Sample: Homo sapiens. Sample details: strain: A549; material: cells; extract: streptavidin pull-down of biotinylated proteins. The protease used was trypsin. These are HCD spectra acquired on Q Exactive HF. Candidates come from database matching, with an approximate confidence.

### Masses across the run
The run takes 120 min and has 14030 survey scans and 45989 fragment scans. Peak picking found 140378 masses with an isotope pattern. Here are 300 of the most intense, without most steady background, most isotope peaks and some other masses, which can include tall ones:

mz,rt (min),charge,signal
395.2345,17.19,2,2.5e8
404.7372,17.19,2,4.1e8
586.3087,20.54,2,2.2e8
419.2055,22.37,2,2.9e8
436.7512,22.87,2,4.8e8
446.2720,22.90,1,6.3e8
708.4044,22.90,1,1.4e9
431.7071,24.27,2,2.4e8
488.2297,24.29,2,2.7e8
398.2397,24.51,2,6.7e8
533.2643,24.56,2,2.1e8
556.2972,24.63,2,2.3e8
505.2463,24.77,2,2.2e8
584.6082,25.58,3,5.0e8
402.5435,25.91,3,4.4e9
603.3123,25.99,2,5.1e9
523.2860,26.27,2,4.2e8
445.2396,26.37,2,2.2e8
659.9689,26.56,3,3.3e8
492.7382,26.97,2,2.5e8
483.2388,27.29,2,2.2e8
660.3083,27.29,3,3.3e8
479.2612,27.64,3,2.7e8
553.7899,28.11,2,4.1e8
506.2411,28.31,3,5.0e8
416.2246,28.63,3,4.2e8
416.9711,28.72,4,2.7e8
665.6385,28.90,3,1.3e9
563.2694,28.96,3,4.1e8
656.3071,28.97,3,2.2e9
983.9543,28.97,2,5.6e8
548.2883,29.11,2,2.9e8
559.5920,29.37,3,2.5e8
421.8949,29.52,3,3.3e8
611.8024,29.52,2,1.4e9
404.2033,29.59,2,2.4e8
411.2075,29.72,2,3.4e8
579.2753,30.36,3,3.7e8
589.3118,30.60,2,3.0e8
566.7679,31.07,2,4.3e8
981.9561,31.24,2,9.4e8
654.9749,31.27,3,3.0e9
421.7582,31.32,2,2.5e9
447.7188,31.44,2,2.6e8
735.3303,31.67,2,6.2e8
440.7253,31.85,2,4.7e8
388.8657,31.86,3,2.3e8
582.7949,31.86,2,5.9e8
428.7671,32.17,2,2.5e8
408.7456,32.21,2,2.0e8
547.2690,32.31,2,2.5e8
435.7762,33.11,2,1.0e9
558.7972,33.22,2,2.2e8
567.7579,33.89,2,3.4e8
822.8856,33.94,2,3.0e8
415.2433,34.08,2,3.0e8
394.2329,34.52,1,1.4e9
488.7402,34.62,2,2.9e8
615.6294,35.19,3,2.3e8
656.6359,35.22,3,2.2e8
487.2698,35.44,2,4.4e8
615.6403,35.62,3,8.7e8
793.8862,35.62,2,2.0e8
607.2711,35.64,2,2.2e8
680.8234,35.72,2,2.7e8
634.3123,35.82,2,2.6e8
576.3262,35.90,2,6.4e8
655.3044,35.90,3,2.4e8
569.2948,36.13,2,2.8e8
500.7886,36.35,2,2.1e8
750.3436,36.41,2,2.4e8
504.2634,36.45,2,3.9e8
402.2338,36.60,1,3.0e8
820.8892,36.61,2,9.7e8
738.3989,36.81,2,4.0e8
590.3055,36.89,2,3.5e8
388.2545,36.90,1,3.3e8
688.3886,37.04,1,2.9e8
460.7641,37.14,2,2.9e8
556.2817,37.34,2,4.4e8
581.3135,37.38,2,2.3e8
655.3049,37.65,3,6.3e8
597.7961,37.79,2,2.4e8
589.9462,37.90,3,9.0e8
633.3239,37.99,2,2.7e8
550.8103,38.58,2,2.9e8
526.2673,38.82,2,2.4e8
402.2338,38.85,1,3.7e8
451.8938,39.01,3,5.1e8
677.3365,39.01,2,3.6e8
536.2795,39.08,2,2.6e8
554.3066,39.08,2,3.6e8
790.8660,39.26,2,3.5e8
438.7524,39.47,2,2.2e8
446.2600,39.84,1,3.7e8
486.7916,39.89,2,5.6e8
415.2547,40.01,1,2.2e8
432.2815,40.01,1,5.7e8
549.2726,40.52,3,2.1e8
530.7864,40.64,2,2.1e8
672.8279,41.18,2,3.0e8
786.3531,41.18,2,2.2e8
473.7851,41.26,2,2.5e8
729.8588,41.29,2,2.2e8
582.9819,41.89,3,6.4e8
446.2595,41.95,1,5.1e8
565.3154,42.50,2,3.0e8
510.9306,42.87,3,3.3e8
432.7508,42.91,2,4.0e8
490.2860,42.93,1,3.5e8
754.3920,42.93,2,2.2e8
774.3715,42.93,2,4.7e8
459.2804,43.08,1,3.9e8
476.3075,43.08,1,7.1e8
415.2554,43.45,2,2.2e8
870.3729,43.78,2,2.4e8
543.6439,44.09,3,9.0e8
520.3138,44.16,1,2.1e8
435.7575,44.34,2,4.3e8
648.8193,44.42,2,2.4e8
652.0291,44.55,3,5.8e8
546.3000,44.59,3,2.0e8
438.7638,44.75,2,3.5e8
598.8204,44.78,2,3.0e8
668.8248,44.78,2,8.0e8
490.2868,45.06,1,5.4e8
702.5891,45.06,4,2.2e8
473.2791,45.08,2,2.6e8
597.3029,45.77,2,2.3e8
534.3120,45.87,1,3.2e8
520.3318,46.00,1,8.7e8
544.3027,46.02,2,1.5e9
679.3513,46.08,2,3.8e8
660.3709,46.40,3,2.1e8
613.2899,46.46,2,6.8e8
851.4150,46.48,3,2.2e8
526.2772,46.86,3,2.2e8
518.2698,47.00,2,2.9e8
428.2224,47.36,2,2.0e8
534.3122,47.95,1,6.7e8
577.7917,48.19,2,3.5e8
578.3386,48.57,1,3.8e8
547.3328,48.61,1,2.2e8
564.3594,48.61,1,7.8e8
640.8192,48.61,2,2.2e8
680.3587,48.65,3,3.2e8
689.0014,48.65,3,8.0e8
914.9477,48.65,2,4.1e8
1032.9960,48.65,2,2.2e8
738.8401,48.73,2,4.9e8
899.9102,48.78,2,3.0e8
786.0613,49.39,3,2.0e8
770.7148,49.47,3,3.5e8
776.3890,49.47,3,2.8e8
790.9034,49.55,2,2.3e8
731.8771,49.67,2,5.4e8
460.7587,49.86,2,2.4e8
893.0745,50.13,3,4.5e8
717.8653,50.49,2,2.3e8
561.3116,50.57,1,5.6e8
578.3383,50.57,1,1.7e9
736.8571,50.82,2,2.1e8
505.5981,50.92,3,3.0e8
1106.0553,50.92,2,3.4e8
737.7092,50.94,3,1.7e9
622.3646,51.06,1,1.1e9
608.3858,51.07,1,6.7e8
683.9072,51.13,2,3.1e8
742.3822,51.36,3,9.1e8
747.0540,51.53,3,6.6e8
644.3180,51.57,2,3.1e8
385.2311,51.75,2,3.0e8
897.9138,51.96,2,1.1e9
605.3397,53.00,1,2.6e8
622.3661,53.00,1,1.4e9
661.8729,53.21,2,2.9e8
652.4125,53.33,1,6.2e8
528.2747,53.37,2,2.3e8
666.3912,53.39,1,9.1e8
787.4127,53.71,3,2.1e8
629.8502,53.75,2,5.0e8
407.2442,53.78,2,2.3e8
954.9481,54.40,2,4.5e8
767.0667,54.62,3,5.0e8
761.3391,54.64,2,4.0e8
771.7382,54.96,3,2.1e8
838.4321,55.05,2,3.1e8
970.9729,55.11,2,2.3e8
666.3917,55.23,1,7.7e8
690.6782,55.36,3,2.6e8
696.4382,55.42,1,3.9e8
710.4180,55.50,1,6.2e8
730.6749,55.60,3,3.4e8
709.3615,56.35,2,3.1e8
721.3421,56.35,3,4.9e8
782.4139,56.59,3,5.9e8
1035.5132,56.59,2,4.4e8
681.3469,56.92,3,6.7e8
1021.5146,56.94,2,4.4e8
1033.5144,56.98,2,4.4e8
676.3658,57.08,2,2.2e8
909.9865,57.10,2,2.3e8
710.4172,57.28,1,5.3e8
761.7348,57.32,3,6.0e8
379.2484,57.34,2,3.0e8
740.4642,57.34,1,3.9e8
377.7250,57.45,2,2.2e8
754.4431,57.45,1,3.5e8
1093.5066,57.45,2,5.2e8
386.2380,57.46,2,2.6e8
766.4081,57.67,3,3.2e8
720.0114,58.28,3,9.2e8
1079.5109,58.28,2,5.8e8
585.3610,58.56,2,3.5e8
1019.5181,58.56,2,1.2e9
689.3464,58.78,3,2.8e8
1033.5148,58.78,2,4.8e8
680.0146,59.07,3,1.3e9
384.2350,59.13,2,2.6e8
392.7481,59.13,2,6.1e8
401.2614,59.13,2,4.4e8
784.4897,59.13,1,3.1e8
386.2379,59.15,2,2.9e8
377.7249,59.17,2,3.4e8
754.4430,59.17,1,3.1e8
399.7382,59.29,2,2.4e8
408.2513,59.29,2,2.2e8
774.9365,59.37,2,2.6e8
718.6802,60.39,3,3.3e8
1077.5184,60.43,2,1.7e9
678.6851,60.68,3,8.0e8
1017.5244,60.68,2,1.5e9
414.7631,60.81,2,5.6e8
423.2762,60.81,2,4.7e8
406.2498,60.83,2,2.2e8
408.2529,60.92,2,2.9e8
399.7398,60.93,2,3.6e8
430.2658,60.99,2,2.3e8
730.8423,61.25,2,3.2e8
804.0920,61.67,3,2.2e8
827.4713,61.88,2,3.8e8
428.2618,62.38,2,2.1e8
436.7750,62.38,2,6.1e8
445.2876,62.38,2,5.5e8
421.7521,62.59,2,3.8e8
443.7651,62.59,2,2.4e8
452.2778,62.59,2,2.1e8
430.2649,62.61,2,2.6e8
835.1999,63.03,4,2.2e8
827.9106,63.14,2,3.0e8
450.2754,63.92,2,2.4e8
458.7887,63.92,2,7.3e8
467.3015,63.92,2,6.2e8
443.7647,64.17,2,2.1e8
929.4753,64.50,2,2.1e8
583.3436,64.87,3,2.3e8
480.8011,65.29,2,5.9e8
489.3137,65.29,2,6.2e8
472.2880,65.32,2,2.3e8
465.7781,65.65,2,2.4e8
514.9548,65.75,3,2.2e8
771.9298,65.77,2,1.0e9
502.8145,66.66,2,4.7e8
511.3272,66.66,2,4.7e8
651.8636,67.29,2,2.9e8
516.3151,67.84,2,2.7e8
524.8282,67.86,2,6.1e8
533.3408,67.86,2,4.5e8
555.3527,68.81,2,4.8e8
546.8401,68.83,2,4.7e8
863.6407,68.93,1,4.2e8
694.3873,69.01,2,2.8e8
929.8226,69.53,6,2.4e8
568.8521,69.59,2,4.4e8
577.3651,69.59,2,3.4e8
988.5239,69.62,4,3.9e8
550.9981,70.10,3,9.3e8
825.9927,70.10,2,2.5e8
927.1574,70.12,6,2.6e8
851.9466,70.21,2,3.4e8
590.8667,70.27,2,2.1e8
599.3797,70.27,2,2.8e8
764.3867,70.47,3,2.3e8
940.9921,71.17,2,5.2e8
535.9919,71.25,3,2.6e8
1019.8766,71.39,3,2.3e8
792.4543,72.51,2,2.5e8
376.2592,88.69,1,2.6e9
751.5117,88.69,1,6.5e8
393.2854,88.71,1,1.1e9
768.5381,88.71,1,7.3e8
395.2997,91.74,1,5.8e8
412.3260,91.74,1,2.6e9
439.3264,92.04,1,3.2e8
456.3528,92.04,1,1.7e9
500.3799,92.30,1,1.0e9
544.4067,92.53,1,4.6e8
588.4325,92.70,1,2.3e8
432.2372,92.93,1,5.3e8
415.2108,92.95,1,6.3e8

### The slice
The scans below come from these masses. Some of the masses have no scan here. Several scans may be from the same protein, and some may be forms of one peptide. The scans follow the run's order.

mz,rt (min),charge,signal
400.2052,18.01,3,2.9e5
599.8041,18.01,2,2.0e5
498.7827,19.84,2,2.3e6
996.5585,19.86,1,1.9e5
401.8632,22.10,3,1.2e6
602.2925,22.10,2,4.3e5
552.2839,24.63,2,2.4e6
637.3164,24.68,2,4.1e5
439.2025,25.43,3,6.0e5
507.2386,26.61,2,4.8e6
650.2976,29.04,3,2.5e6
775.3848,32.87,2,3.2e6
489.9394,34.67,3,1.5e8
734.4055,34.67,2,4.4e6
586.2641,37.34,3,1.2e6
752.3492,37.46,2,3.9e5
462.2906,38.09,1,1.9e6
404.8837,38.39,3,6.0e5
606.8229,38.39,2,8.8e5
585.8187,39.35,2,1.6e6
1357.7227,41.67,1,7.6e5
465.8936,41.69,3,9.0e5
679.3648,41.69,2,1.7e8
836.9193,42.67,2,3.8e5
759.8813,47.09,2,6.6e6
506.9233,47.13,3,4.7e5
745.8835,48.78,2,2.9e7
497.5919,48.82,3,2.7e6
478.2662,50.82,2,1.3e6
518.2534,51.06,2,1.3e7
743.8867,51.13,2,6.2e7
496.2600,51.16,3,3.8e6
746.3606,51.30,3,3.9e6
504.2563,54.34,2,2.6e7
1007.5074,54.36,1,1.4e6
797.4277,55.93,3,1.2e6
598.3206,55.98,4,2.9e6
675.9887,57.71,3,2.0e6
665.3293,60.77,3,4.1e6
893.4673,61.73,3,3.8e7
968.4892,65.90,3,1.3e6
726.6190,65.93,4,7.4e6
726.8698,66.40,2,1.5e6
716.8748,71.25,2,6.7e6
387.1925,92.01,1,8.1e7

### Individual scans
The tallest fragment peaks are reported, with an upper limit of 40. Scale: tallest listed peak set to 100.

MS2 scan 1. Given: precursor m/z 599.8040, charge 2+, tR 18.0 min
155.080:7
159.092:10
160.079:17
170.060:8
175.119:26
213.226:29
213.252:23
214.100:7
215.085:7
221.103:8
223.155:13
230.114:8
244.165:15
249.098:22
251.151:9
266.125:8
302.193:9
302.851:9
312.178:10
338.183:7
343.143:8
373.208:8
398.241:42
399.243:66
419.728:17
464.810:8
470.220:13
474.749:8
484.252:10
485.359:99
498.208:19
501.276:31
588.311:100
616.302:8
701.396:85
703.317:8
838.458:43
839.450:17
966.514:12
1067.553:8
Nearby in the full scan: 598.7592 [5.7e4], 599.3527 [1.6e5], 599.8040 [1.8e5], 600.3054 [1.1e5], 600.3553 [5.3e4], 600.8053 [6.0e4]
Hits:
1. MTQHISPTQR (very strong)
What each peak is: y1 at 175.119 | b2-H2O at 215.085 | internal-HI-CO at 223.155 | internal-TQ at 230.114 | internal-HI at 251.151 | internal-QH at 266.125 | internal-HIS at 338.183 | b3-H2O at 343.143 | y7^2 at 419.728 | a4 at 470.220 | y8-H2O^2 at 474.749 | y4-NH3 at 484.252 | b4 at 498.208 | y4 at 501.276 | y5 at 588.311 | y6 at 701.396 | y7 at 838.458 | y8 at 966.514 | y9 at 1067.553

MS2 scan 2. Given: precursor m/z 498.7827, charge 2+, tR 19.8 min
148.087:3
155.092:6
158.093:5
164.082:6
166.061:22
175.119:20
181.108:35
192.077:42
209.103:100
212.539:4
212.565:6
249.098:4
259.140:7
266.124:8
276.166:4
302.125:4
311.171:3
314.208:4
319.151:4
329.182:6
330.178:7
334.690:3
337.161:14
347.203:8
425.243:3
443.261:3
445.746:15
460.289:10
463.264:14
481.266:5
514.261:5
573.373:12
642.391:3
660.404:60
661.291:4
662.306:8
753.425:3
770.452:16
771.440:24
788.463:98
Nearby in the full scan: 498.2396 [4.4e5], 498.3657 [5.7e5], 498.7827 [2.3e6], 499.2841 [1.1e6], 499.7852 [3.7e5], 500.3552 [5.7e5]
Hits:
1. AHGTVKDLR (strong)
What each peak is: y1-NH3 at 158.093 | y1 at 175.119 | a2 at 181.108 | b2 at 209.103 | b3 at 266.124 | y8^2 at 463.264 | y7-H2O at 770.452 | y7-NH3 at 771.440 | y7 at 788.463

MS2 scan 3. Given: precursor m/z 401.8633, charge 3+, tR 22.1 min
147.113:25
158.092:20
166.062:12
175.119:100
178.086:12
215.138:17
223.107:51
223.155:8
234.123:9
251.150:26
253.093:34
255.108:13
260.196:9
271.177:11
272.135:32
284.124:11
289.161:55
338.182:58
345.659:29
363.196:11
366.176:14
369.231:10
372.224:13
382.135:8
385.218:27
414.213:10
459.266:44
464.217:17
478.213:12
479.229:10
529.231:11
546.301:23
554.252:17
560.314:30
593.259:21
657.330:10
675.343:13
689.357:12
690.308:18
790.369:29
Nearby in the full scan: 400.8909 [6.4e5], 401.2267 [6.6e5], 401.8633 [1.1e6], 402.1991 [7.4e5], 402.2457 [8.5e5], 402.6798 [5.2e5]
Hits:
1. YLHDESGLNR (very strong)
What each peak is: y1-NH3 at 158.092 | y1 at 175.119 | internal-LH-CO at 223.155 | internal-LH at 251.150 | internal-HD at 253.093 | y2-NH3 at 272.135 | y2 at 289.161 | internal-LHD at 366.176 | internal-HDE at 382.135 | y3-NH3 at 385.218 | b3 at 414.213 | y4 at 459.266 | y8^2 at 464.217 | y5 at 546.301 | y6-H2O at 657.330 | y6 at 675.343 | y7 at 790.369

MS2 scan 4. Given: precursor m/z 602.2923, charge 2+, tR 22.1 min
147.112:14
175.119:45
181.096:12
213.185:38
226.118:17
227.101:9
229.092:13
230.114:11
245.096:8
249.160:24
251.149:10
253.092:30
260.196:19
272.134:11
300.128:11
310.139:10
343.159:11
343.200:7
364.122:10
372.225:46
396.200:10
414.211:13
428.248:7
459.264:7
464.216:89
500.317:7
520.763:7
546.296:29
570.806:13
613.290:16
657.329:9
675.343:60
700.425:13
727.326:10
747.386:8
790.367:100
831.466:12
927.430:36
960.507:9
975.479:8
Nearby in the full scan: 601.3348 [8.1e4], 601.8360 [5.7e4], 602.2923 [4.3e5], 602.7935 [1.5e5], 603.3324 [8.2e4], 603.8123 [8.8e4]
Same neutral mass as scan 3, at another charge and at about the same time. The peaks in common include that scan's b3, y1, y4, y5, y6, y7 and y8^2.
Hits:
1. YLHDESGLNR (very strong)
What each peak is: y1 at 175.119 | a2 at 249.160 | internal-LH at 251.149 | internal-HD at 253.092 | y2-NH3 at 272.134 | b3-H2O at 396.200 | b3 at 414.211 | y4 at 459.264 | y8^2 at 464.216 | y9^2 at 520.763 | y5 at 546.296 | y6-H2O at 657.329 | y6 at 675.343 | y7 at 790.367 | y8 at 927.430

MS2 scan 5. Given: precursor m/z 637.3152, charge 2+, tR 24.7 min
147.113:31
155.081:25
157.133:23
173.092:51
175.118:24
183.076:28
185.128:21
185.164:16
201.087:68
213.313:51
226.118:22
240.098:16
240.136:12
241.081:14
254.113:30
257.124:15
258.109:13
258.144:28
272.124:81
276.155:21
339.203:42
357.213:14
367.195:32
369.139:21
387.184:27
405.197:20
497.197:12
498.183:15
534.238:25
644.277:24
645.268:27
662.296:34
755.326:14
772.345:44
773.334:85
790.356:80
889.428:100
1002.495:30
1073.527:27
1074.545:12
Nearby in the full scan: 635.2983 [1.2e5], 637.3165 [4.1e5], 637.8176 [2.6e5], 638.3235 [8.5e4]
Hits:
1. EAALVQQEEEK (very strong)
What each peak is: y1 at 147.113 | internal-AL-CO at 157.133 | a2 at 173.092 | b2-H2O at 183.076 | internal-AL at 185.128 | b2 at 201.087 | internal-QE-H2O at 240.098 | b3-H2O at 254.113 | internal-QQ at 257.124 | internal-QE at 258.109 | y2-H2O at 258.144 | b3 at 272.124 | y2 at 276.155 | b4-H2O at 367.195 | y3-H2O at 387.184 | y3 at 405.197 | y4 at 534.238 | y5-NH3 at 645.268 | y5 at 662.296 | y6-H2O at 772.345 | y6-NH3 at 773.334 | y6 at 790.356 | y7 at 889.428

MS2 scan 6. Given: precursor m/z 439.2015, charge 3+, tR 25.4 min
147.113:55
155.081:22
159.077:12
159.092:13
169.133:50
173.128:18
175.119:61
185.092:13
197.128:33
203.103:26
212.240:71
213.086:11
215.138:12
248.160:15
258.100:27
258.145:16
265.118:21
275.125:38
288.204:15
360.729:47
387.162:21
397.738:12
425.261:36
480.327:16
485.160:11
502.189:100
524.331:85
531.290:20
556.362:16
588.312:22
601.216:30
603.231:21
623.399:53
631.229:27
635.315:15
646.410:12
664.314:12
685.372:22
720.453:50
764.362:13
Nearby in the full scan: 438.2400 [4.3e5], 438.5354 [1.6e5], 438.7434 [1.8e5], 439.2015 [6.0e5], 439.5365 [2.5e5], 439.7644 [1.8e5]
Hits:
1. RDDDEPGPWTK (very strong)
What each peak is: y1 at 147.113 | immonium W at 159.092 | y2 at 248.160 | b3 at 387.162 | b4-NH3 at 485.160 | b4 at 502.189 | y4 at 531.290 | y5 at 588.312 | b5 at 631.229 | y6 at 685.372

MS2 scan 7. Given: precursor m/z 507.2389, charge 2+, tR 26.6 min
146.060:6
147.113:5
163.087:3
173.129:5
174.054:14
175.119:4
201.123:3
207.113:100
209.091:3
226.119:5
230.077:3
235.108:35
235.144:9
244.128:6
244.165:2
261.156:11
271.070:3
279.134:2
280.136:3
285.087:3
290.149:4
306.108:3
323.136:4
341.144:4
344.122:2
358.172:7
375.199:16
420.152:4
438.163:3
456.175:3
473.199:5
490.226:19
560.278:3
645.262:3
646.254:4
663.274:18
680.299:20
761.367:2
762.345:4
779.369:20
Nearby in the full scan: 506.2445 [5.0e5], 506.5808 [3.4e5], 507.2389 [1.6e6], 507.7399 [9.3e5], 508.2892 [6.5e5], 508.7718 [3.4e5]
Hits:
1. AYVW(kyn)DNNK (strong)
What each peak is: y1 at 147.113 | a2 at 207.113 | internal-DN at 230.077 | b2 at 235.108 | y2-NH3 at 244.128 | y2 at 261.156 | internal-VW(kyn) at 290.149 | internal-W(kyn)D at 306.108 | internal-DNN at 344.122 | y3-NH3 at 358.172 | y3 at 375.199 | internal-W(kyn)DN at 420.152 | y4-NH3 at 473.199 | y4 at 490.226 | y5-NH3 at 663.274 | y5 at 680.299 | y6-NH3 at 762.345 | y6 at 779.369

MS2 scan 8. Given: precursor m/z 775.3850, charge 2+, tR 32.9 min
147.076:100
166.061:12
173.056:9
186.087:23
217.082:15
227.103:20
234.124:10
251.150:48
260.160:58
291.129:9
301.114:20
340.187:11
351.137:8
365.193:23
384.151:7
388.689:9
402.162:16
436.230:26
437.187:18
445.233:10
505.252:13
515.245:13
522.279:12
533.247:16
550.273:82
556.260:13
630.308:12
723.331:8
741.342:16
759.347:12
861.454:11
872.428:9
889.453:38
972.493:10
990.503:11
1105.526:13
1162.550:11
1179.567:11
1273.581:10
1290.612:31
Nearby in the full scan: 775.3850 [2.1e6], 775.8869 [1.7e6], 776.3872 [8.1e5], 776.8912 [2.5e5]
Hits:
1. IHNANPELTDGQIQ (very strong)
What each peak is: y1 at 147.076 | internal-DG at 173.056 | internal-NA at 186.087 | internal-TD at 217.082 | internal-PE at 227.103 | b2 at 251.150 | y2 at 260.160 | internal-DGQ at 301.114 | internal-PEL at 340.187 | b3 at 365.193 | b7^2 at 388.689 | internal-TDGQ at 402.162 | b4 at 436.230 | internal-HNAN at 437.187 | a5 at 522.279 | b5-NH3 at 533.247 | b5 at 550.273 | internal-PELTD at 556.260 | b7-NH3 at 759.347 | a8 at 861.454 | b8-NH3 at 872.428 | b8 at 889.453 | b9-H2O at 972.493 | b9 at 990.503 | b10 at 1105.526 | b11 at 1162.550 | b12-NH3 at 1273.581 | b12 at 1290.612

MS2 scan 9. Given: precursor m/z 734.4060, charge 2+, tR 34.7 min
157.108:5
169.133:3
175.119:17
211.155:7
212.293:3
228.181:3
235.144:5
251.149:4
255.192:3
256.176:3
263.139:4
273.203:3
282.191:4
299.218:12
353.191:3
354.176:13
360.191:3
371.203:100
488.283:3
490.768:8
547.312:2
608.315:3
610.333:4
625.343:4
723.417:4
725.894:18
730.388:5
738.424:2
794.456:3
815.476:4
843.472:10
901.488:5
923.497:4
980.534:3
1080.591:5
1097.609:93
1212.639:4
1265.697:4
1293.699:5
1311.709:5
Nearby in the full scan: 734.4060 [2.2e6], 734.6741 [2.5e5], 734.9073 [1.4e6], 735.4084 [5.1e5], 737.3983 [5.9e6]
Hits:
1. RVDPVYIHLAER (very strong)
What each peak is: y1-H2O at 157.108 | y1 at 175.119 | a2 at 228.181 | internal-VY-CO at 235.144 | internal-IH at 251.149 | b2 at 256.176 | internal-VY at 263.139 | b3-H2O at 353.191 | b3-NH3 at 354.176 | internal-PVY at 360.191 | b3 at 371.203 | y4 at 488.283 | b8^2 at 490.768 | b9^2 at 547.312 | y5-NH3 at 608.315 | internal-PVYIH at 610.333 | y5 at 625.343 | internal-PVYIHL at 723.417 | precursor-NH3^2 at 725.894 | b6 at 730.388 | y6 at 738.424 | a7 at 815.476 | b7 at 843.472 | y7 at 901.488 | b8 at 980.534 | y9-NH3 at 1080.591 | y9 at 1097.609 | y10 at 1212.639 | a11 at 1265.697 | b11 at 1293.699 | y11 at 1311.709

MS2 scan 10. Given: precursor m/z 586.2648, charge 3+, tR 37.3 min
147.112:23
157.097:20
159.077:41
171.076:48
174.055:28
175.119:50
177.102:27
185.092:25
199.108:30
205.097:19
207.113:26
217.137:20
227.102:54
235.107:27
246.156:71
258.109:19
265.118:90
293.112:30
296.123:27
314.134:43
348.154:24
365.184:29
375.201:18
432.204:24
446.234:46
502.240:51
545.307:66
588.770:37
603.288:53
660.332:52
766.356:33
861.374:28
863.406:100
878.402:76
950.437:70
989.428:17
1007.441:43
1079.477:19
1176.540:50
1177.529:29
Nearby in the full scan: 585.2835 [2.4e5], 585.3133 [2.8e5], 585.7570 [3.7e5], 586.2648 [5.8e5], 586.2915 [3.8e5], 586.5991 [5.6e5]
Hits:
1. TGFSTSPESPYTHW(diox)K (strong)
What each peak is: y1 at 147.112 | b2 at 159.077 | internal-SPE-H2O at 296.123 | internal-SPE at 314.134 | y2-NH3 at 348.154 | y2 at 365.184 | y6^2 at 432.204 | y3 at 502.240 | y9^2 at 588.770 | y4 at 603.288 | y5 at 766.356 | y6 at 863.406 | y7 at 950.437 | y8 at 1079.477 | y9 at 1176.540

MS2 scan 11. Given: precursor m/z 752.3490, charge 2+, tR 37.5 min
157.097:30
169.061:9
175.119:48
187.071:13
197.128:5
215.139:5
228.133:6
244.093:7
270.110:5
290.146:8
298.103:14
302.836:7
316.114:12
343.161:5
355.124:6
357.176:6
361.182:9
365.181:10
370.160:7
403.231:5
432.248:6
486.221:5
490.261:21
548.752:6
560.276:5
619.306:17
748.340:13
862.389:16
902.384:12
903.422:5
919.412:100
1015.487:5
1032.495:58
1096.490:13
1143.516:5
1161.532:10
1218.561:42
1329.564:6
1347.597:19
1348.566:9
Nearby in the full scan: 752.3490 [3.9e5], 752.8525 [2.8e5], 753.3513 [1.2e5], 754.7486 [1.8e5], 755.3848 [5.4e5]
Hits:
1. GVEGELGNEESLDR (very strong)
What each peak is: b2 at 157.097 | internal-EG-H2O at 169.061 | y1 at 175.119 | internal-EG at 187.071 | internal-NE at 244.093 | y2 at 290.146 | internal-EGE-H2O at 298.103 | internal-EGE at 316.114 | b4 at 343.161 | internal-GELG at 357.176 | y3 at 403.231 | y4 at 490.261 | y5 at 619.306 | y6 at 748.340 | y7 at 862.389 | y8-NH3 at 902.384 | y8 at 919.412 | y9 at 1032.495 | y10-H2O at 1143.516 | y10 at 1161.532 | y11 at 1218.561 | y12 at 1347.597

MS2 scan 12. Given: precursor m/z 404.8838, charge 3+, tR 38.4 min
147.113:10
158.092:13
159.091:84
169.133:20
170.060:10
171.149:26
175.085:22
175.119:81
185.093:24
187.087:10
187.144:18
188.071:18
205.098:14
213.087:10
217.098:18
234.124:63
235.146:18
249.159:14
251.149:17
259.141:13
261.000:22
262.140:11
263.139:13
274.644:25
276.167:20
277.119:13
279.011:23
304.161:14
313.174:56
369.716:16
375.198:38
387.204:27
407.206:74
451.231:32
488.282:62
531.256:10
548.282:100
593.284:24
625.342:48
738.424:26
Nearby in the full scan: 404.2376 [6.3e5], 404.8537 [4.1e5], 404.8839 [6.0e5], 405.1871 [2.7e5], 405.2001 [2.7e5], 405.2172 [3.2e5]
Against scan 9, this peptide measures about 255.17 Da lighter. Recurring here: scan 9's y1, y4, y5 and y6.
Hits:
1. DPVYIHLAER (very strong)
What each peak is: y1-NH3 at 158.092 | y1 at 175.119 | a2 at 185.093 | b2 at 213.087 | y2 at 304.161 | y5^2 at 313.174 | y6^2 at 369.716 | y3 at 375.198 | internal-HLAE at 451.231 | y4 at 488.282 | y5 at 625.342 | y6 at 738.424

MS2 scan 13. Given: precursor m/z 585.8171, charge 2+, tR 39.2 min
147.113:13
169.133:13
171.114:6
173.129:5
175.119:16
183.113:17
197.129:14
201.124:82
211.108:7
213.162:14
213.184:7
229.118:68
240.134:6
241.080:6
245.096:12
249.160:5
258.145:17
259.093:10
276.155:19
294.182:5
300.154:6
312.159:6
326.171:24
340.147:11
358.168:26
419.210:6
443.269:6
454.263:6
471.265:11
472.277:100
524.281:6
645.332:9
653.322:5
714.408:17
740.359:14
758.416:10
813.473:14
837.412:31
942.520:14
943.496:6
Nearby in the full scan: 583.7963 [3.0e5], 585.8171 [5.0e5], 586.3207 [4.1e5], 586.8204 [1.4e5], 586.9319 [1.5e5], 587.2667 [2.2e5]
Hits:
1. VEEVELPVEK (very strong)
What each peak is: y1 at 147.113 | internal-PV-CO at 169.133 | internal-PV at 197.129 | a2 at 201.124 | b2-H2O at 211.108 | b2 at 229.118 | internal-EE-H2O at 241.080 | y2-H2O at 258.145 | internal-EE at 259.093 | y2 at 276.155 | internal-PVE at 326.171 | b3-H2O at 340.147 | b3 at 358.168 | y4-H2O at 454.263 | y4 at 472.277 | y6 at 714.408 | y7 at 813.473 | y8 at 942.520

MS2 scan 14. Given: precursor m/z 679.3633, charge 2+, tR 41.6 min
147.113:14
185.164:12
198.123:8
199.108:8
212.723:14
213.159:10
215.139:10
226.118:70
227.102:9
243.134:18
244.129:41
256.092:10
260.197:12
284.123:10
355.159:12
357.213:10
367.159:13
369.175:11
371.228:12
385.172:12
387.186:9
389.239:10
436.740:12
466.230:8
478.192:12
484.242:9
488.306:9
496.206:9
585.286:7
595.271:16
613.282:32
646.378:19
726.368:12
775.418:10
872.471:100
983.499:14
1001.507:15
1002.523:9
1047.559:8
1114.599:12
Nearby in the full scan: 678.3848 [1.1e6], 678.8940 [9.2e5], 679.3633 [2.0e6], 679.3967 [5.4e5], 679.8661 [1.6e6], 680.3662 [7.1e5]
Hits:
1. GSVLEPEGTVEIK (very strong)
What each peak is: y1 at 147.113 | internal-VL-CO at 185.164 | internal-EP-CO at 199.108 | internal-VL at 213.159 | internal-LE-CO at 215.139 | b3-H2O at 226.118 | internal-EP at 227.102 | internal-LE at 243.134 | b3 at 244.129 | y2 at 260.197 | internal-PEG at 284.123 | b4 at 357.213 | y3-H2O at 371.228 | internal-PEGT at 385.172 | internal-EGTV at 387.186 | y3 at 389.239 | y8^2 at 436.740 | internal-PEGTV at 484.242 | y4 at 488.306 | internal-PEGTVE at 613.282 | y6 at 646.378 | y7 at 775.418 | y8 at 872.471 | y9-H2O at 983.499 | y9 at 1001.507 | y10 at 1114.599

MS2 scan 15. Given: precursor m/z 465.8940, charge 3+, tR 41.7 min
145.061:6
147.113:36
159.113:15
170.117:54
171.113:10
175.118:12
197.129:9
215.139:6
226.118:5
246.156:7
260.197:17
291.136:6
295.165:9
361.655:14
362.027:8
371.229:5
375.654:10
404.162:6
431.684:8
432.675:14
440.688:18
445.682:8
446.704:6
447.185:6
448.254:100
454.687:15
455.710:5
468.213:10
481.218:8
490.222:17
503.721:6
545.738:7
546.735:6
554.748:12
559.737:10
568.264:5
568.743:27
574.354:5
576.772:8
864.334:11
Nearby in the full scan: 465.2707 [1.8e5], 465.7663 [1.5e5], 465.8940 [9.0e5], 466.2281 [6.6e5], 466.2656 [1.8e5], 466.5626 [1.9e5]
Hits:
1. GSVLEPEGTVEIK plus a calcium ion in place of two protons (+37.947 Da), site not determined (weak)
What each peak is: b2 at 145.061 | y1 at 147.113 | b3-H2O at 226.118 | y2 at 260.197 | y3-H2O at 371.229 | y10-NH3^2 at 568.264 | y10^2 at 576.772

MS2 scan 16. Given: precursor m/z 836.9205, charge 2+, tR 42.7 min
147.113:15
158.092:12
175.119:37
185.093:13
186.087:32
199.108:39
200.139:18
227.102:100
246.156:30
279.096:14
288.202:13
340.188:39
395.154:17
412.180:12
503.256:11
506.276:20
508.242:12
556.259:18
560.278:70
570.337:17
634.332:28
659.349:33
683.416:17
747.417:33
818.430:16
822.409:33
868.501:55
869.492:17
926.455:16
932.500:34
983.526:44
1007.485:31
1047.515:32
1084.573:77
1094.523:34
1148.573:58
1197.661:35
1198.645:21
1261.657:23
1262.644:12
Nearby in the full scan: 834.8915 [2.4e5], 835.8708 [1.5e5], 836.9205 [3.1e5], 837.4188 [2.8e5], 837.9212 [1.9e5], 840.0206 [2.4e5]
Hits:
1. ANPELTDGQIQAM(ox)LR (very strong)
What each peak is: a2 at 158.092 | y1 at 175.119 | b2 at 186.087 | y2 at 288.202 | internal-PEL at 340.188 | b4-NH3 at 395.154 | b4 at 412.180 | y4 at 506.276 | b5-NH3 at 508.242 | internal-PELTD at 556.259 | y5-CH4SO at 570.337 | y5 at 634.332 | y6-CH4SO at 683.416 | y6 at 747.417 | y8-CH4SO at 868.501 | y8 at 932.500 | y9-CH4SO at 983.526 | y9 at 1047.515 | y10-CH4SO at 1084.573 | y10 at 1148.573 | y11-CH4SO at 1197.661 | y11 at 1261.657

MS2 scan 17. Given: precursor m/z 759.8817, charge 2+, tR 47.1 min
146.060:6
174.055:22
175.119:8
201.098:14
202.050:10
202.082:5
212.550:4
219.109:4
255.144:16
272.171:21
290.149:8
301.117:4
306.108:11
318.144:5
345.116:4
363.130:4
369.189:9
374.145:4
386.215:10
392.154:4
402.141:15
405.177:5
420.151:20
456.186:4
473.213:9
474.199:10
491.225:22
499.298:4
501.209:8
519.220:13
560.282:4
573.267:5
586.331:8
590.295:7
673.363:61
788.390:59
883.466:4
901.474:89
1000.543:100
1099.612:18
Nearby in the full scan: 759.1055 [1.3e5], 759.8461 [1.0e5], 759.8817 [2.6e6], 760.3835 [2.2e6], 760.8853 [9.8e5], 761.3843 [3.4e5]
Hits:
1. GGSW(diox)VVIDSSINPR (strong)
What each peak is: y1 at 175.119 | b3 at 202.082 | y2-NH3 at 255.144 | y2 at 272.171 | internal-W(diox)V-CO at 290.149 | internal-SW(diox) at 306.108 | internal-W(diox)V at 318.144 | internal-GSW(diox) at 363.130 | y3-NH3 at 369.189 | y3 at 386.215 | a4 at 392.154 | b4-H2O at 402.141 | internal-SW(diox)V at 405.177 | b4 at 420.151 | a5 at 491.225 | y4 at 499.298 | b5-H2O at 501.209 | b5 at 519.220 | y5 at 586.331 | y6 at 673.363 | y7 at 788.390 | y8-H2O at 883.466 | y8 at 901.474 | y9 at 1000.543 | y10 at 1099.612

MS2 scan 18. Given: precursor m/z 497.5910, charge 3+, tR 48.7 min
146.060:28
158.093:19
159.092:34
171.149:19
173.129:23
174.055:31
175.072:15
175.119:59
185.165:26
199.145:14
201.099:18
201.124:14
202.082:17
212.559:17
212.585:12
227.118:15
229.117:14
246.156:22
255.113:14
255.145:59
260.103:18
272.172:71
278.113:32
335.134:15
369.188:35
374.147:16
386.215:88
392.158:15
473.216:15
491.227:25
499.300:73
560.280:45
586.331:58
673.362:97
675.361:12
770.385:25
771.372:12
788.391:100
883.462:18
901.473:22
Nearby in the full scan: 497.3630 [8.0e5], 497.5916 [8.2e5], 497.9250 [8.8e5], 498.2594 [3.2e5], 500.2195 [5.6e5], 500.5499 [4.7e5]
Against scan 17, the neutral mass is about 28.00 Da lighter. Shared peaks include that scan's y1, y2, y3, y4, y5, y6, y7 and y8. Shifted by that mass: that scan's b4 to 392.158, b5 to 491.227.
Hits:
1. GGSW(kyn)VVIDSSINPR (strong)
What each peak is: y1-NH3 at 158.093 | immonium W at 159.092 | internal-VV-CO at 171.149 | internal-SI-CO at 173.129 | internal-SS at 175.072 | y1 at 175.119 | internal-VV at 199.145 | internal-SI at 201.124 | b3 at 202.082 | internal-ID at 229.117 | y2-NH3 at 255.145 | internal-SW(kyn)-H2O at 260.103 | y2 at 272.172 | internal-SW(kyn) at 278.113 | internal-GSW(kyn) at 335.134 | y3-NH3 at 369.188 | b4-H2O at 374.147 | y3 at 386.215 | b4 at 392.158 | b5-H2O at 473.216 | b5 at 491.227 | y4 at 499.300 | y5 at 586.331 | y6 at 673.362 | y7-H2O at 770.385 | y7 at 788.391 | y8-H2O at 883.462 | y8 at 901.473

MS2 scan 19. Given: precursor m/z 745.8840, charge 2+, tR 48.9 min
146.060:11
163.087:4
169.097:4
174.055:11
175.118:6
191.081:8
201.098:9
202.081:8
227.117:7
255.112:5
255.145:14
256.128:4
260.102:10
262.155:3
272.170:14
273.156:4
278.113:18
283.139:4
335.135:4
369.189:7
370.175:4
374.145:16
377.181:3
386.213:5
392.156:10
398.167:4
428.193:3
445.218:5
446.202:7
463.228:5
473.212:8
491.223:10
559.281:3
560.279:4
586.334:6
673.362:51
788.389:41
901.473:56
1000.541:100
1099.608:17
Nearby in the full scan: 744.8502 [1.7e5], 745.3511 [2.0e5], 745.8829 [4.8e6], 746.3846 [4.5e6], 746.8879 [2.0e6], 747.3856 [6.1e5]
The same neutral mass as scan 18, at another charge and at about the same time. Shared peaks include that scan's b5, y1, y2, y3, y5, y6, y7 and y8.
Hits:
1. GGSW(kyn)VVIDSSINPR (strong)
What each peak is: y1 at 175.118 | b3 at 202.081 | y2-NH3 at 255.145 | internal-SW(kyn)-H2O at 260.102 | y2 at 272.170 | internal-SW(kyn) at 278.113 | internal-GSW(kyn) at 335.135 | y3-NH3 at 369.189 | b4-H2O at 374.145 | internal-SW(kyn)V at 377.181 | y3 at 386.213 | b4 at 392.156 | a5 at 463.228 | b5-H2O at 473.212 | b5 at 491.223 | y5 at 586.334 | y6 at 673.362 | y7 at 788.389 | y8 at 901.473 | y9 at 1000.541 | y10 at 1099.608

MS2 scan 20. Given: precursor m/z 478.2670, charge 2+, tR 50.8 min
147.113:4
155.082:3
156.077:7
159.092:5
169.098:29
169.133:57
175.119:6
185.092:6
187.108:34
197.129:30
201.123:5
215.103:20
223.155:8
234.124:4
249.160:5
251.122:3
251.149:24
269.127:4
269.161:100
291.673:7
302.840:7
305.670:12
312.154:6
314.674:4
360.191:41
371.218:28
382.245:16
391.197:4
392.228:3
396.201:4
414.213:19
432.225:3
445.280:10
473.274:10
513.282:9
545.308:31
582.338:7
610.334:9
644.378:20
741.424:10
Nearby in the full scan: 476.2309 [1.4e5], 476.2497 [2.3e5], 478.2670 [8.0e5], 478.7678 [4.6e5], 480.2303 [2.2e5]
Hits:
1. VDPVYIHL (very strong)
What each peak is: internal-PV-CO at 169.133 | a2 at 187.108 | internal-PV at 197.129 | b2 at 215.103 | y2-H2O at 251.149 | y2 at 269.161 | b3 at 312.154 | internal-PVY at 360.191 | y6^2 at 371.218 | y3 at 382.245 | internal-YIH at 414.213 | internal-PVYI at 473.274 | internal-VYIH at 513.282 | y4 at 545.308 | internal-PVYIH at 610.334 | y5 at 644.378 | y6 at 741.424

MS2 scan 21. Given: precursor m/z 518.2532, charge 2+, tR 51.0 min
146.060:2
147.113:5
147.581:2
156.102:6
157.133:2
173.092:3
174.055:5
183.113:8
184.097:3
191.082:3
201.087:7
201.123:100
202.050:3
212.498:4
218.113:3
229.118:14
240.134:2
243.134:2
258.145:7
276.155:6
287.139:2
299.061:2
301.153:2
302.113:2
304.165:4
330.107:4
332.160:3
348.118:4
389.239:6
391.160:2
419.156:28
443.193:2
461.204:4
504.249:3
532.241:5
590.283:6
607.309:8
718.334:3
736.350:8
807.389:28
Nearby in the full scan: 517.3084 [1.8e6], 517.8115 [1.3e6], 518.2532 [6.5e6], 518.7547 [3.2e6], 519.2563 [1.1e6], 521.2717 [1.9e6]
Hits:
1. DLAEW(diox)LEK (strong)
What each peak is: y1 at 147.113 | internal-AE-CO at 173.092 | internal-AE at 201.087 | a2 at 201.123 | b2 at 229.118 | internal-LE at 243.134 | y2-H2O at 258.145 | y2 at 276.155 | internal-W(diox)L-CO at 304.165 | internal-EW(diox)-H2O at 330.107 | internal-W(diox)L at 332.160 | internal-EW(diox) at 348.118 | y3 at 389.239 | internal-AEW(diox) at 419.156 | internal-EW(diox)L-H2O at 443.193 | internal-EW(diox)L at 461.204 | internal-LAEW(diox) at 532.241 | y4-NH3 at 590.283 | y4 at 607.309 | y5-H2O at 718.334 | y5 at 736.350 | y6 at 807.389

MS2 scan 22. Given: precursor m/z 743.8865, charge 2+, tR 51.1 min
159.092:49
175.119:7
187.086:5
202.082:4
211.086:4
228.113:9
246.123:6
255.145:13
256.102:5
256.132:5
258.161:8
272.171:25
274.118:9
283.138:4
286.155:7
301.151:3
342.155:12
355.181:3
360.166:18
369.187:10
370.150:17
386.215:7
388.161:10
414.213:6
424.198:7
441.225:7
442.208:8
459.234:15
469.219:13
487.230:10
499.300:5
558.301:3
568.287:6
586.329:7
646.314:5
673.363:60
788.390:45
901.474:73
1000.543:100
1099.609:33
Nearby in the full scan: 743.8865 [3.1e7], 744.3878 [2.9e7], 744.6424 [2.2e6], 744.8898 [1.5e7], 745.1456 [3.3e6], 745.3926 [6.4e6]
Relative to scan 18, this peptide measures about 3.99 Da lighter. Shared peaks include scan 18's y1, y2, y3, y4, y5, y6, y7 and y8. Moved by the same mass: that scan's b4 to 388.161, b5 to 487.230.
Hits:
1. GGSWVVIDSSINPR (very strong)
What each peak is: immonium W at 159.092 | y1 at 175.119 | b3 at 202.082 | internal-SW-CO at 246.123 | y2-NH3 at 255.145 | internal-WV-CO at 258.161 | y2 at 272.171 | internal-SW at 274.118 | internal-WV at 286.155 | a4 at 360.166 | y3-NH3 at 369.187 | b4-H2O at 370.150 | y3 at 386.215 | b4 at 388.161 | a5 at 459.234 | b5-H2O at 469.219 | b5 at 487.230 | y4 at 499.300 | b6-H2O at 568.287 | y5 at 586.329 | y6 at 673.363 | y7 at 788.390 | y8 at 901.474 | y9 at 1000.543 | y10 at 1099.609

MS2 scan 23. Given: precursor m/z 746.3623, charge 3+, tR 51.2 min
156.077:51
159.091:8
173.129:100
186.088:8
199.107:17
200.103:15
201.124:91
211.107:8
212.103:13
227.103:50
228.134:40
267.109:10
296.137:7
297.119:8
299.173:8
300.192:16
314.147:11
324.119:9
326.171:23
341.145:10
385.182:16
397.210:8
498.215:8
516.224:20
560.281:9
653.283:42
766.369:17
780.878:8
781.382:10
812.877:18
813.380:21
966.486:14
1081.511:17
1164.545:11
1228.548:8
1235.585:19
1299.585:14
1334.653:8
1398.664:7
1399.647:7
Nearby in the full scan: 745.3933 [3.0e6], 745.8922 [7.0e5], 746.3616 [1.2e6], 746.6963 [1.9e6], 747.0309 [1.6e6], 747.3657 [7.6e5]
Hits:
1. SLVQANPEVAM(ox)DSIIHMTQH (very strong)
What each peak is: y1 at 156.077 | a2 at 173.129 | internal-AN at 186.088 | internal-PE-CO at 199.107 | internal-QA at 200.103 | b2 at 201.124 | internal-NP at 212.103 | internal-PE at 227.103 | internal-VQ at 228.134 | y2-NH3 at 267.109 | internal-VQA at 299.173 | b3 at 300.192 | internal-QAN at 314.147 | internal-PEV at 326.171 | internal-NPE at 341.145 | y3 at 385.182 | internal-PEVA at 397.210 | y4-H2O at 498.215 | y4 at 516.224 | y5 at 653.283 | y6 at 766.369 | y14-CH4SO^2 at 780.878 | y14-CH4SO^2+i at 781.382 | y14^2 at 812.877 | y14^2+i at 813.380 | y8 at 966.486 | y9 at 1081.511 | y10-CH4SO at 1164.545 | y10 at 1228.548 | y11-CH4SO at 1235.585 | y11 at 1299.585 | y12-CH4SO at 1334.653 | y12 at 1398.664

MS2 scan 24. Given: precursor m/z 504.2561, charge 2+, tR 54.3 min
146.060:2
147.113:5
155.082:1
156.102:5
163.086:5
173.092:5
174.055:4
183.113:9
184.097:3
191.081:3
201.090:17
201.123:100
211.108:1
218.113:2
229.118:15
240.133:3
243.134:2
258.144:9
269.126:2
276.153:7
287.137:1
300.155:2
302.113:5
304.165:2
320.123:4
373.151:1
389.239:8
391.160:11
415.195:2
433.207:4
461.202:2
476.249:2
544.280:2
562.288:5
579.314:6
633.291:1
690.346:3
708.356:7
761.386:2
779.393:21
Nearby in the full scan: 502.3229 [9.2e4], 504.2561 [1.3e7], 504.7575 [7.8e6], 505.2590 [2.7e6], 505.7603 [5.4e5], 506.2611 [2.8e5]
Against scan 21, the neutral mass is about 27.99 Da lighter. Shared peaks include that scan's b2, y1, y2 and y3. Shifted by that mass: scan 21's y4 to 579.314, y5 to 708.356, y6 to 779.393.
Hits:
1. DLAEW(kyn)LEK (strong)
What each peak is: y1 at 147.113 | a2 at 201.123 | b2-H2O at 211.108 | b2 at 229.118 | internal-LE at 243.134 | y2-H2O at 258.144 | y2 at 276.153 | b3 at 300.155 | internal-EW(kyn)-H2O at 302.113 | internal-W(kyn)L at 304.165 | internal-EW(kyn) at 320.123 | internal-AEW(kyn)-H2O at 373.151 | y3 at 389.239 | internal-AEW(kyn) at 391.160 | internal-EW(kyn)L-H2O at 415.195 | internal-EW(kyn)L at 433.207 | y4-NH3 at 562.288 | y4 at 579.314 | y5-H2O at 690.346 | y5 at 708.356 | y6-H2O at 761.386 | y6 at 779.393

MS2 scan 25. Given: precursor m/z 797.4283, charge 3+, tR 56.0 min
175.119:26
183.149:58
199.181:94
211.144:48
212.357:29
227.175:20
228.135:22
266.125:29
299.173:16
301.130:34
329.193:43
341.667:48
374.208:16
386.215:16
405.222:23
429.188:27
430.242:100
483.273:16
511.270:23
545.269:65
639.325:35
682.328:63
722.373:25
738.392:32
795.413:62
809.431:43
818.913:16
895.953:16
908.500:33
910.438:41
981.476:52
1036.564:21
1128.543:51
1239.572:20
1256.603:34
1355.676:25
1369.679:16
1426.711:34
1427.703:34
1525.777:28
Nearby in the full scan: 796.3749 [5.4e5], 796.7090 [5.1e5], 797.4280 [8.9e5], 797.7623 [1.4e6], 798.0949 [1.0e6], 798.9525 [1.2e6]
Hits:
1. LIPIYHQVAVQFADLHDTPGR (very strong)
What each peak is: y1 at 175.119 | internal-IP-CO at 183.149 | a2 at 199.181 | internal-IP at 211.144 | b2 at 227.175 | internal-QV at 228.135 | internal-HQ at 266.125 | internal-QVA at 299.173 | internal-YH at 301.130 | y3 at 329.193 | y6^2 at 341.667 | internal-PIY at 374.208 | internal-YHQ at 429.188 | y4 at 430.242 | internal-PIYH at 511.270 | y5 at 545.269 | internal-PIYHQ at 639.325 | y6 at 682.328 | internal-PIYHQV at 738.392 | y7 at 795.413 | y15-NH3^2 at 818.913 | y16^2 at 895.953 | y8 at 910.438 | y9 at 981.476 | y10 at 1128.543 | y11-NH3 at 1239.572 | y11 at 1256.603 | y12 at 1355.676 | y13 at 1426.711 | y13+i at 1427.703 | y14 at 1525.777

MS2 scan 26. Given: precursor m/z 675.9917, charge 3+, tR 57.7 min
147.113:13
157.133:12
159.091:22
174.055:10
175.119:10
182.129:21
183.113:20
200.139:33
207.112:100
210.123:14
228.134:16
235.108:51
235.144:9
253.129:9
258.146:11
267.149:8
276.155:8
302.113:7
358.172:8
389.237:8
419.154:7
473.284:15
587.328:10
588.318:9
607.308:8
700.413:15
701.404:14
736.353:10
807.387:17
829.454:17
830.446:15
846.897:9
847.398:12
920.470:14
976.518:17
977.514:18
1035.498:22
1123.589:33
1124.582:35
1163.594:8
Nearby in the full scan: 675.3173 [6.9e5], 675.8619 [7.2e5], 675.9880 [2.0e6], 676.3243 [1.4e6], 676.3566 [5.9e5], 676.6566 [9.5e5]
Compared with scan 21, this peptide measures about 990.46 Da heavier. Shared peaks include scan 21's y1, y2, y3, y4, y5 and y6.
Hits:
1. AYVWDNNKDLAEW(diox)LEK (strong)
What each peak is: y1 at 147.113 | immonium W at 159.091 | a2 at 207.112 | b2 at 235.108 | y2-H2O at 258.146 | y2 at 276.155 | internal-WD at 302.113 | internal-NKD at 358.172 | y3 at 389.237 | internal-AEW(diox) at 419.154 | y4 at 607.308 | y5 at 736.353 | y6 at 807.387 | y13^2 at 846.897 | y13^2+i at 847.398 | y7 at 920.470 | y8 at 1035.498 | y9 at 1163.594

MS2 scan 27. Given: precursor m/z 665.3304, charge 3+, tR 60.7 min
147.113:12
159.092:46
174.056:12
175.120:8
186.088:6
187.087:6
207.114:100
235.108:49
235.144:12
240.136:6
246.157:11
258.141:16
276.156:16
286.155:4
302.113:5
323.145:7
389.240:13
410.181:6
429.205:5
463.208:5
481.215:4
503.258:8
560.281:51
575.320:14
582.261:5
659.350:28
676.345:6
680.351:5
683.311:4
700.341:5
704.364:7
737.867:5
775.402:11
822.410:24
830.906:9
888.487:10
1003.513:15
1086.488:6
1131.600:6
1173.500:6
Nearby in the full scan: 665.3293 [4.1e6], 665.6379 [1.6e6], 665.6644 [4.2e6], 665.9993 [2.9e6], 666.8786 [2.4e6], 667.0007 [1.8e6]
Against scan 26, the neutral mass is about 31.98 Da lighter. Shared peaks include that scan's b2, y1, y2 and y3. Moved by the same mass: that scan's y4 to 575.320, y5 to 704.364, y6 to 775.402, y7 to 888.487, y8 to 1003.513.
Hits:
1. AYVWDNNKDLAEWLEK (very strong)
What each peak is: y1 at 147.113 | immonium W at 159.092 | a2 at 207.114 | b2 at 235.108 | y2 at 276.156 | internal-VW at 286.155 | internal-WD at 302.113 | y3 at 389.240 | y4 at 575.320 | y11^2 at 680.351 | y5 at 704.364 | y12^2 at 737.867 | y6 at 775.402 | y13^2 at 830.906 | y7 at 888.487 | y8 at 1003.513 | y9 at 1131.600

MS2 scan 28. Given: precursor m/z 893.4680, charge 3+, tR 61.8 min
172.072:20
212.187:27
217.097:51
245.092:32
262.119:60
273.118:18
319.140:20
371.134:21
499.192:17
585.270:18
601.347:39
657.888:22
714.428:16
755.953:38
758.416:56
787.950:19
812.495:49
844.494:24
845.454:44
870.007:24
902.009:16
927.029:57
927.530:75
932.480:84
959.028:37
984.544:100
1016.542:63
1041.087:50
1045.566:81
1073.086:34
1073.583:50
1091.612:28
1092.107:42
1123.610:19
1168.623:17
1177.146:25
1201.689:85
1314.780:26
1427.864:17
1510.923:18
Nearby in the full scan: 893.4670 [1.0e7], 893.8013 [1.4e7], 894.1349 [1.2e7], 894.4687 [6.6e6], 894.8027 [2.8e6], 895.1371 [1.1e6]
Hits: no reliable match

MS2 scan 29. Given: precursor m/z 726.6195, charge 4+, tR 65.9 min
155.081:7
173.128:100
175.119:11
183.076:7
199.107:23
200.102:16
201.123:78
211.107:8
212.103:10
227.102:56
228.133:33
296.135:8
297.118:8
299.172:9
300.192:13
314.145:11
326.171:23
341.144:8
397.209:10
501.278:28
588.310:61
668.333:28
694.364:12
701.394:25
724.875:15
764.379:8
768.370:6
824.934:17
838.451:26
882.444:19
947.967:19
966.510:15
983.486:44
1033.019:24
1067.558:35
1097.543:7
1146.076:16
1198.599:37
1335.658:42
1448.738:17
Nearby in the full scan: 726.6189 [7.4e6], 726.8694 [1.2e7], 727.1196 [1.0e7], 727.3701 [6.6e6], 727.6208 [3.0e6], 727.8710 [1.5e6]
Relative to scan 1, the neutral mass is about 1704.86 Da heavier. The peaks in common include that scan's y1, y4, y5, y6, y7, y8 and y9.
Hits:
1. SLVQANPEVAMDSIIHMTQHISPTQR (very strong)
What each peak is: a2 at 173.128 | y1 at 175.119 | internal-PT at 199.107 | internal-QA at 200.102 | b2 at 201.123 | internal-NP at 212.103 | internal-PE at 227.102 | internal-VQ at 228.133 | internal-VQA at 299.172 | b3 at 300.192 | internal-QAN at 314.145 | internal-PEV at 326.171 | internal-NPE at 341.144 | internal-PEVA at 397.209 | y4 at 501.278 | y5 at 588.310 | y11^2 at 668.333 | y6 at 701.394 | y12^2 at 724.875 | y20^3 at 764.379 | y14^2 at 824.934 | y7 at 838.451 | y15^2 at 882.444 | y16^2 at 947.967 | y8 at 966.510 | y17^2 at 983.486 | y18^2 at 1033.019 | y9 at 1067.558 | y19^2 at 1097.543 | y20^2 at 1146.076 | y10 at 1198.599 | y11 at 1335.658 | y12 at 1448.738

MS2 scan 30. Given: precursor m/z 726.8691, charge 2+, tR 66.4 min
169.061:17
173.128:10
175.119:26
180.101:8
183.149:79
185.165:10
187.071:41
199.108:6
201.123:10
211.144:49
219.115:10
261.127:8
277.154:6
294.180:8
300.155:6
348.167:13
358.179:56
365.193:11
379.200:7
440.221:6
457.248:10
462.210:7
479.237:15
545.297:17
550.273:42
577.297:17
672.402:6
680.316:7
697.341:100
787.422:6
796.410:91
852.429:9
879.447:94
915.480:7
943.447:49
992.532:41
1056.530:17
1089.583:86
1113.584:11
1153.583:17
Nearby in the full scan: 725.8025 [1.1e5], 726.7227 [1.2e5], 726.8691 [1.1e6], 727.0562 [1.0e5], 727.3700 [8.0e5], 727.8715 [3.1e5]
Hits:
1. EGLPLM(ox)VFANW(kyn)R (strong)
What each peak is: b2-H2O at 169.061 | y1 at 175.119 | internal-LP-CO at 183.149 | b2 at 187.071 | internal-LP at 211.144 | internal-LM(ox) at 261.127 | b3 at 300.155 | y2-NH3 at 348.167 | internal-PLM(ox) at 358.179 | y2 at 365.193 | b4-H2O at 379.200 | internal-PLM(ox)V at 457.248 | y3-NH3 at 462.210 | y3 at 479.237 | y9-CH4SO^2 at 545.297 | y4 at 550.273 | y9^2 at 577.297 | y5-NH3 at 680.316 | y5 at 697.341 | y6 at 796.410 | y7-CH4SO at 879.447 | y7 at 943.447 | y8-CH4SO at 992.532 | y8 at 1056.530 | y9-CH4SO at 1089.583 | y9 at 1153.583

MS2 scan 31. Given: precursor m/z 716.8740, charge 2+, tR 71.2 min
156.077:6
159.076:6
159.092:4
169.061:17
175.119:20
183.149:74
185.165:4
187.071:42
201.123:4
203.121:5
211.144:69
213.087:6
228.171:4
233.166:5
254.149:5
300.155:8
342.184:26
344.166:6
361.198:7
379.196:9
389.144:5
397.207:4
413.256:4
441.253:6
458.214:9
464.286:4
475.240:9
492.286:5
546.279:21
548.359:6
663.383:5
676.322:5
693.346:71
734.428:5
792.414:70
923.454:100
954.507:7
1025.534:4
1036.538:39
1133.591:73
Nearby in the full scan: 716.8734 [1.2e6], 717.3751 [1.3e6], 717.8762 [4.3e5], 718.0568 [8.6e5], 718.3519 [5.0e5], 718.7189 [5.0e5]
Against scan 30, the neutral mass is about 19.99 Da lighter. Recurring here: that scan's b2, b3 and y1. Shifted by that mass: scan 30's y7 to 923.454, y8 to 1036.538, y9 to 1133.591.
Hits:
1. EGLPLMVFANWR (very strong)
What each peak is: a2 at 159.076 | immonium W at 159.092 | b2-H2O at 169.061 | y1 at 175.119 | internal-LP-CO at 183.149 | b2 at 187.071 | internal-LP at 211.144 | b3 at 300.155 | internal-PLM at 342.184 | y2 at 361.198 | b4-H2O at 379.196 | b4 at 397.207 | internal-PLMV at 441.253 | y3-NH3 at 458.214 | y3 at 475.240 | b5-H2O at 492.286 | y4 at 546.279 | y5-NH3 at 676.322 | y5 at 693.346 | y6 at 792.414 | y7 at 923.454 | y8 at 1036.538 | y9 at 1133.591

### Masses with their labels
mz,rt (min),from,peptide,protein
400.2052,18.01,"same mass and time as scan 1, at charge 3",MTQHISPTQR,ACACA
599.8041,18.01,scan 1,MTQHISPTQR,ACACA
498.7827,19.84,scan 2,AHGTVKDLR,SART3
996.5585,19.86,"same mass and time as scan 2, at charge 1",AHGTVKDLR,SART3
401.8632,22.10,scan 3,YLHDESGLNR,SEPTIN2
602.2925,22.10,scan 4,YLHDESGLNR,SEPTIN2
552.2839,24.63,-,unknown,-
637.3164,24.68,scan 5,EAALVQQEEEK,SART3
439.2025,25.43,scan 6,RDDDEPGPWTK,UHRF1
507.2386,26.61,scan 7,AYVW(kyn)DNNK,ACACA
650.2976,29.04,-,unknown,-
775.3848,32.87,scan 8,IHNANPELTDGQIQ,ACACA
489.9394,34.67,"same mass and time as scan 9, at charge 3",RVDPVYIHLAER,ACACA
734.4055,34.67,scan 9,RVDPVYIHLAER,ACACA
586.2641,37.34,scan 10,TGFSTSPESPYTHW(diox)K,PRMT1
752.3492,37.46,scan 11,GVEGELGNEESLDR,AKAP1
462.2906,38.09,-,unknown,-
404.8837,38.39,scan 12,DPVYIHLAER,ACACA
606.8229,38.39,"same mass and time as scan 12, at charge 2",DPVYIHLAER,ACACA
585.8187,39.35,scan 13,VEEVELPVEK,PRMT1 (or a close relative)
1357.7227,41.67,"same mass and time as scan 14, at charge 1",GSVLEPEGTVEIK,ACACA
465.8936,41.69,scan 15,"GSVLEPEGTVEIK and a calcium ion in place of two protons (+37.947 Da), position not fixed by the fragments (only a guess)","ACACA, if the peptide is right"
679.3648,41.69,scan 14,GSVLEPEGTVEIK,ACACA
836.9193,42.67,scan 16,ANPELTDGQIQAM(ox)LR,ACACA
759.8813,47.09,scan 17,GGSW(diox)VVIDSSINPR,ACACA
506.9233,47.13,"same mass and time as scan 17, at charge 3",GGSW(diox)VVIDSSINPR,ACACA
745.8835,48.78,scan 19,GGSW(kyn)VVIDSSINPR,ACACA
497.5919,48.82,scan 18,GGSW(kyn)VVIDSSINPR,ACACA
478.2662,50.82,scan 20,VDPVYIHL,ACACA
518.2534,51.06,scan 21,DLAEW(diox)LEK,ACACA
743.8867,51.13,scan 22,GGSWVVIDSSINPR,ACACA
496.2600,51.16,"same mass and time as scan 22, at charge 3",GGSWVVIDSSINPR,ACACA
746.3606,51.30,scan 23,SLVQANPEVAM(ox)DSIIHMTQH,ACACA
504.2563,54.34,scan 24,DLAEW(kyn)LEK,ACACA
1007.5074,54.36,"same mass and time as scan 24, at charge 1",DLAEW(kyn)LEK,ACACA
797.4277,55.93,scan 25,LIPIYHQVAVQFADLHDTPGR,ACACA
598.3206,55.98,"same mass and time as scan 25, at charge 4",LIPIYHQVAVQFADLHDTPGR,ACACA
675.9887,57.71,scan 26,AYVWDNNKDLAEW(diox)LEK,ACACA
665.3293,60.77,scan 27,AYVWDNNKDLAEWLEK,ACACA
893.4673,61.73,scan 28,unknown,-
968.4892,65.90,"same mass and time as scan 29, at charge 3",SLVQANPEVAMDSIIHMTQHISPTQR,ACACA
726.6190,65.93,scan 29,SLVQANPEVAMDSIIHMTQHISPTQR,ACACA
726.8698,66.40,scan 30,EGLPLM(ox)VFANW(kyn)R,ACACA
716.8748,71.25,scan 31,EGLPLMVFANWR,ACACA
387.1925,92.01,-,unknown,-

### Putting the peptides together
- Scans 1, 7, 8, 9, 12, 14, 16, 17, 18, 19, 20, 21, 22, 23, 24, 25, 26, 27, 29, 30 and 31: 15 peptides of Acetyl-CoA carboxylase 1 (ACACA, Q13085). These scans cover residues 2036-2047, 2090-2103, 2115-2127, 2139-2150, 2175-2195, 2232-2249, 2261-2276 and 2306-2331 of its 2346 residues. Scan 15 may belong here too.
- Scans 2 and 5: 2 peptides of Spliceosome associated factor 3, U4/U6 recycling protein (SART3, Q15020). These scans cover residues 587-597 and 823-831 of its 963 residues.
- Scans 10 and 13: 2 peptides of Protein arginine N-methyltransferase 1 (PRMT1, Q99873). These scans cover residues 146-155 and 299-313 of its 371 residues. 1 of the peptides could also come from a close relative.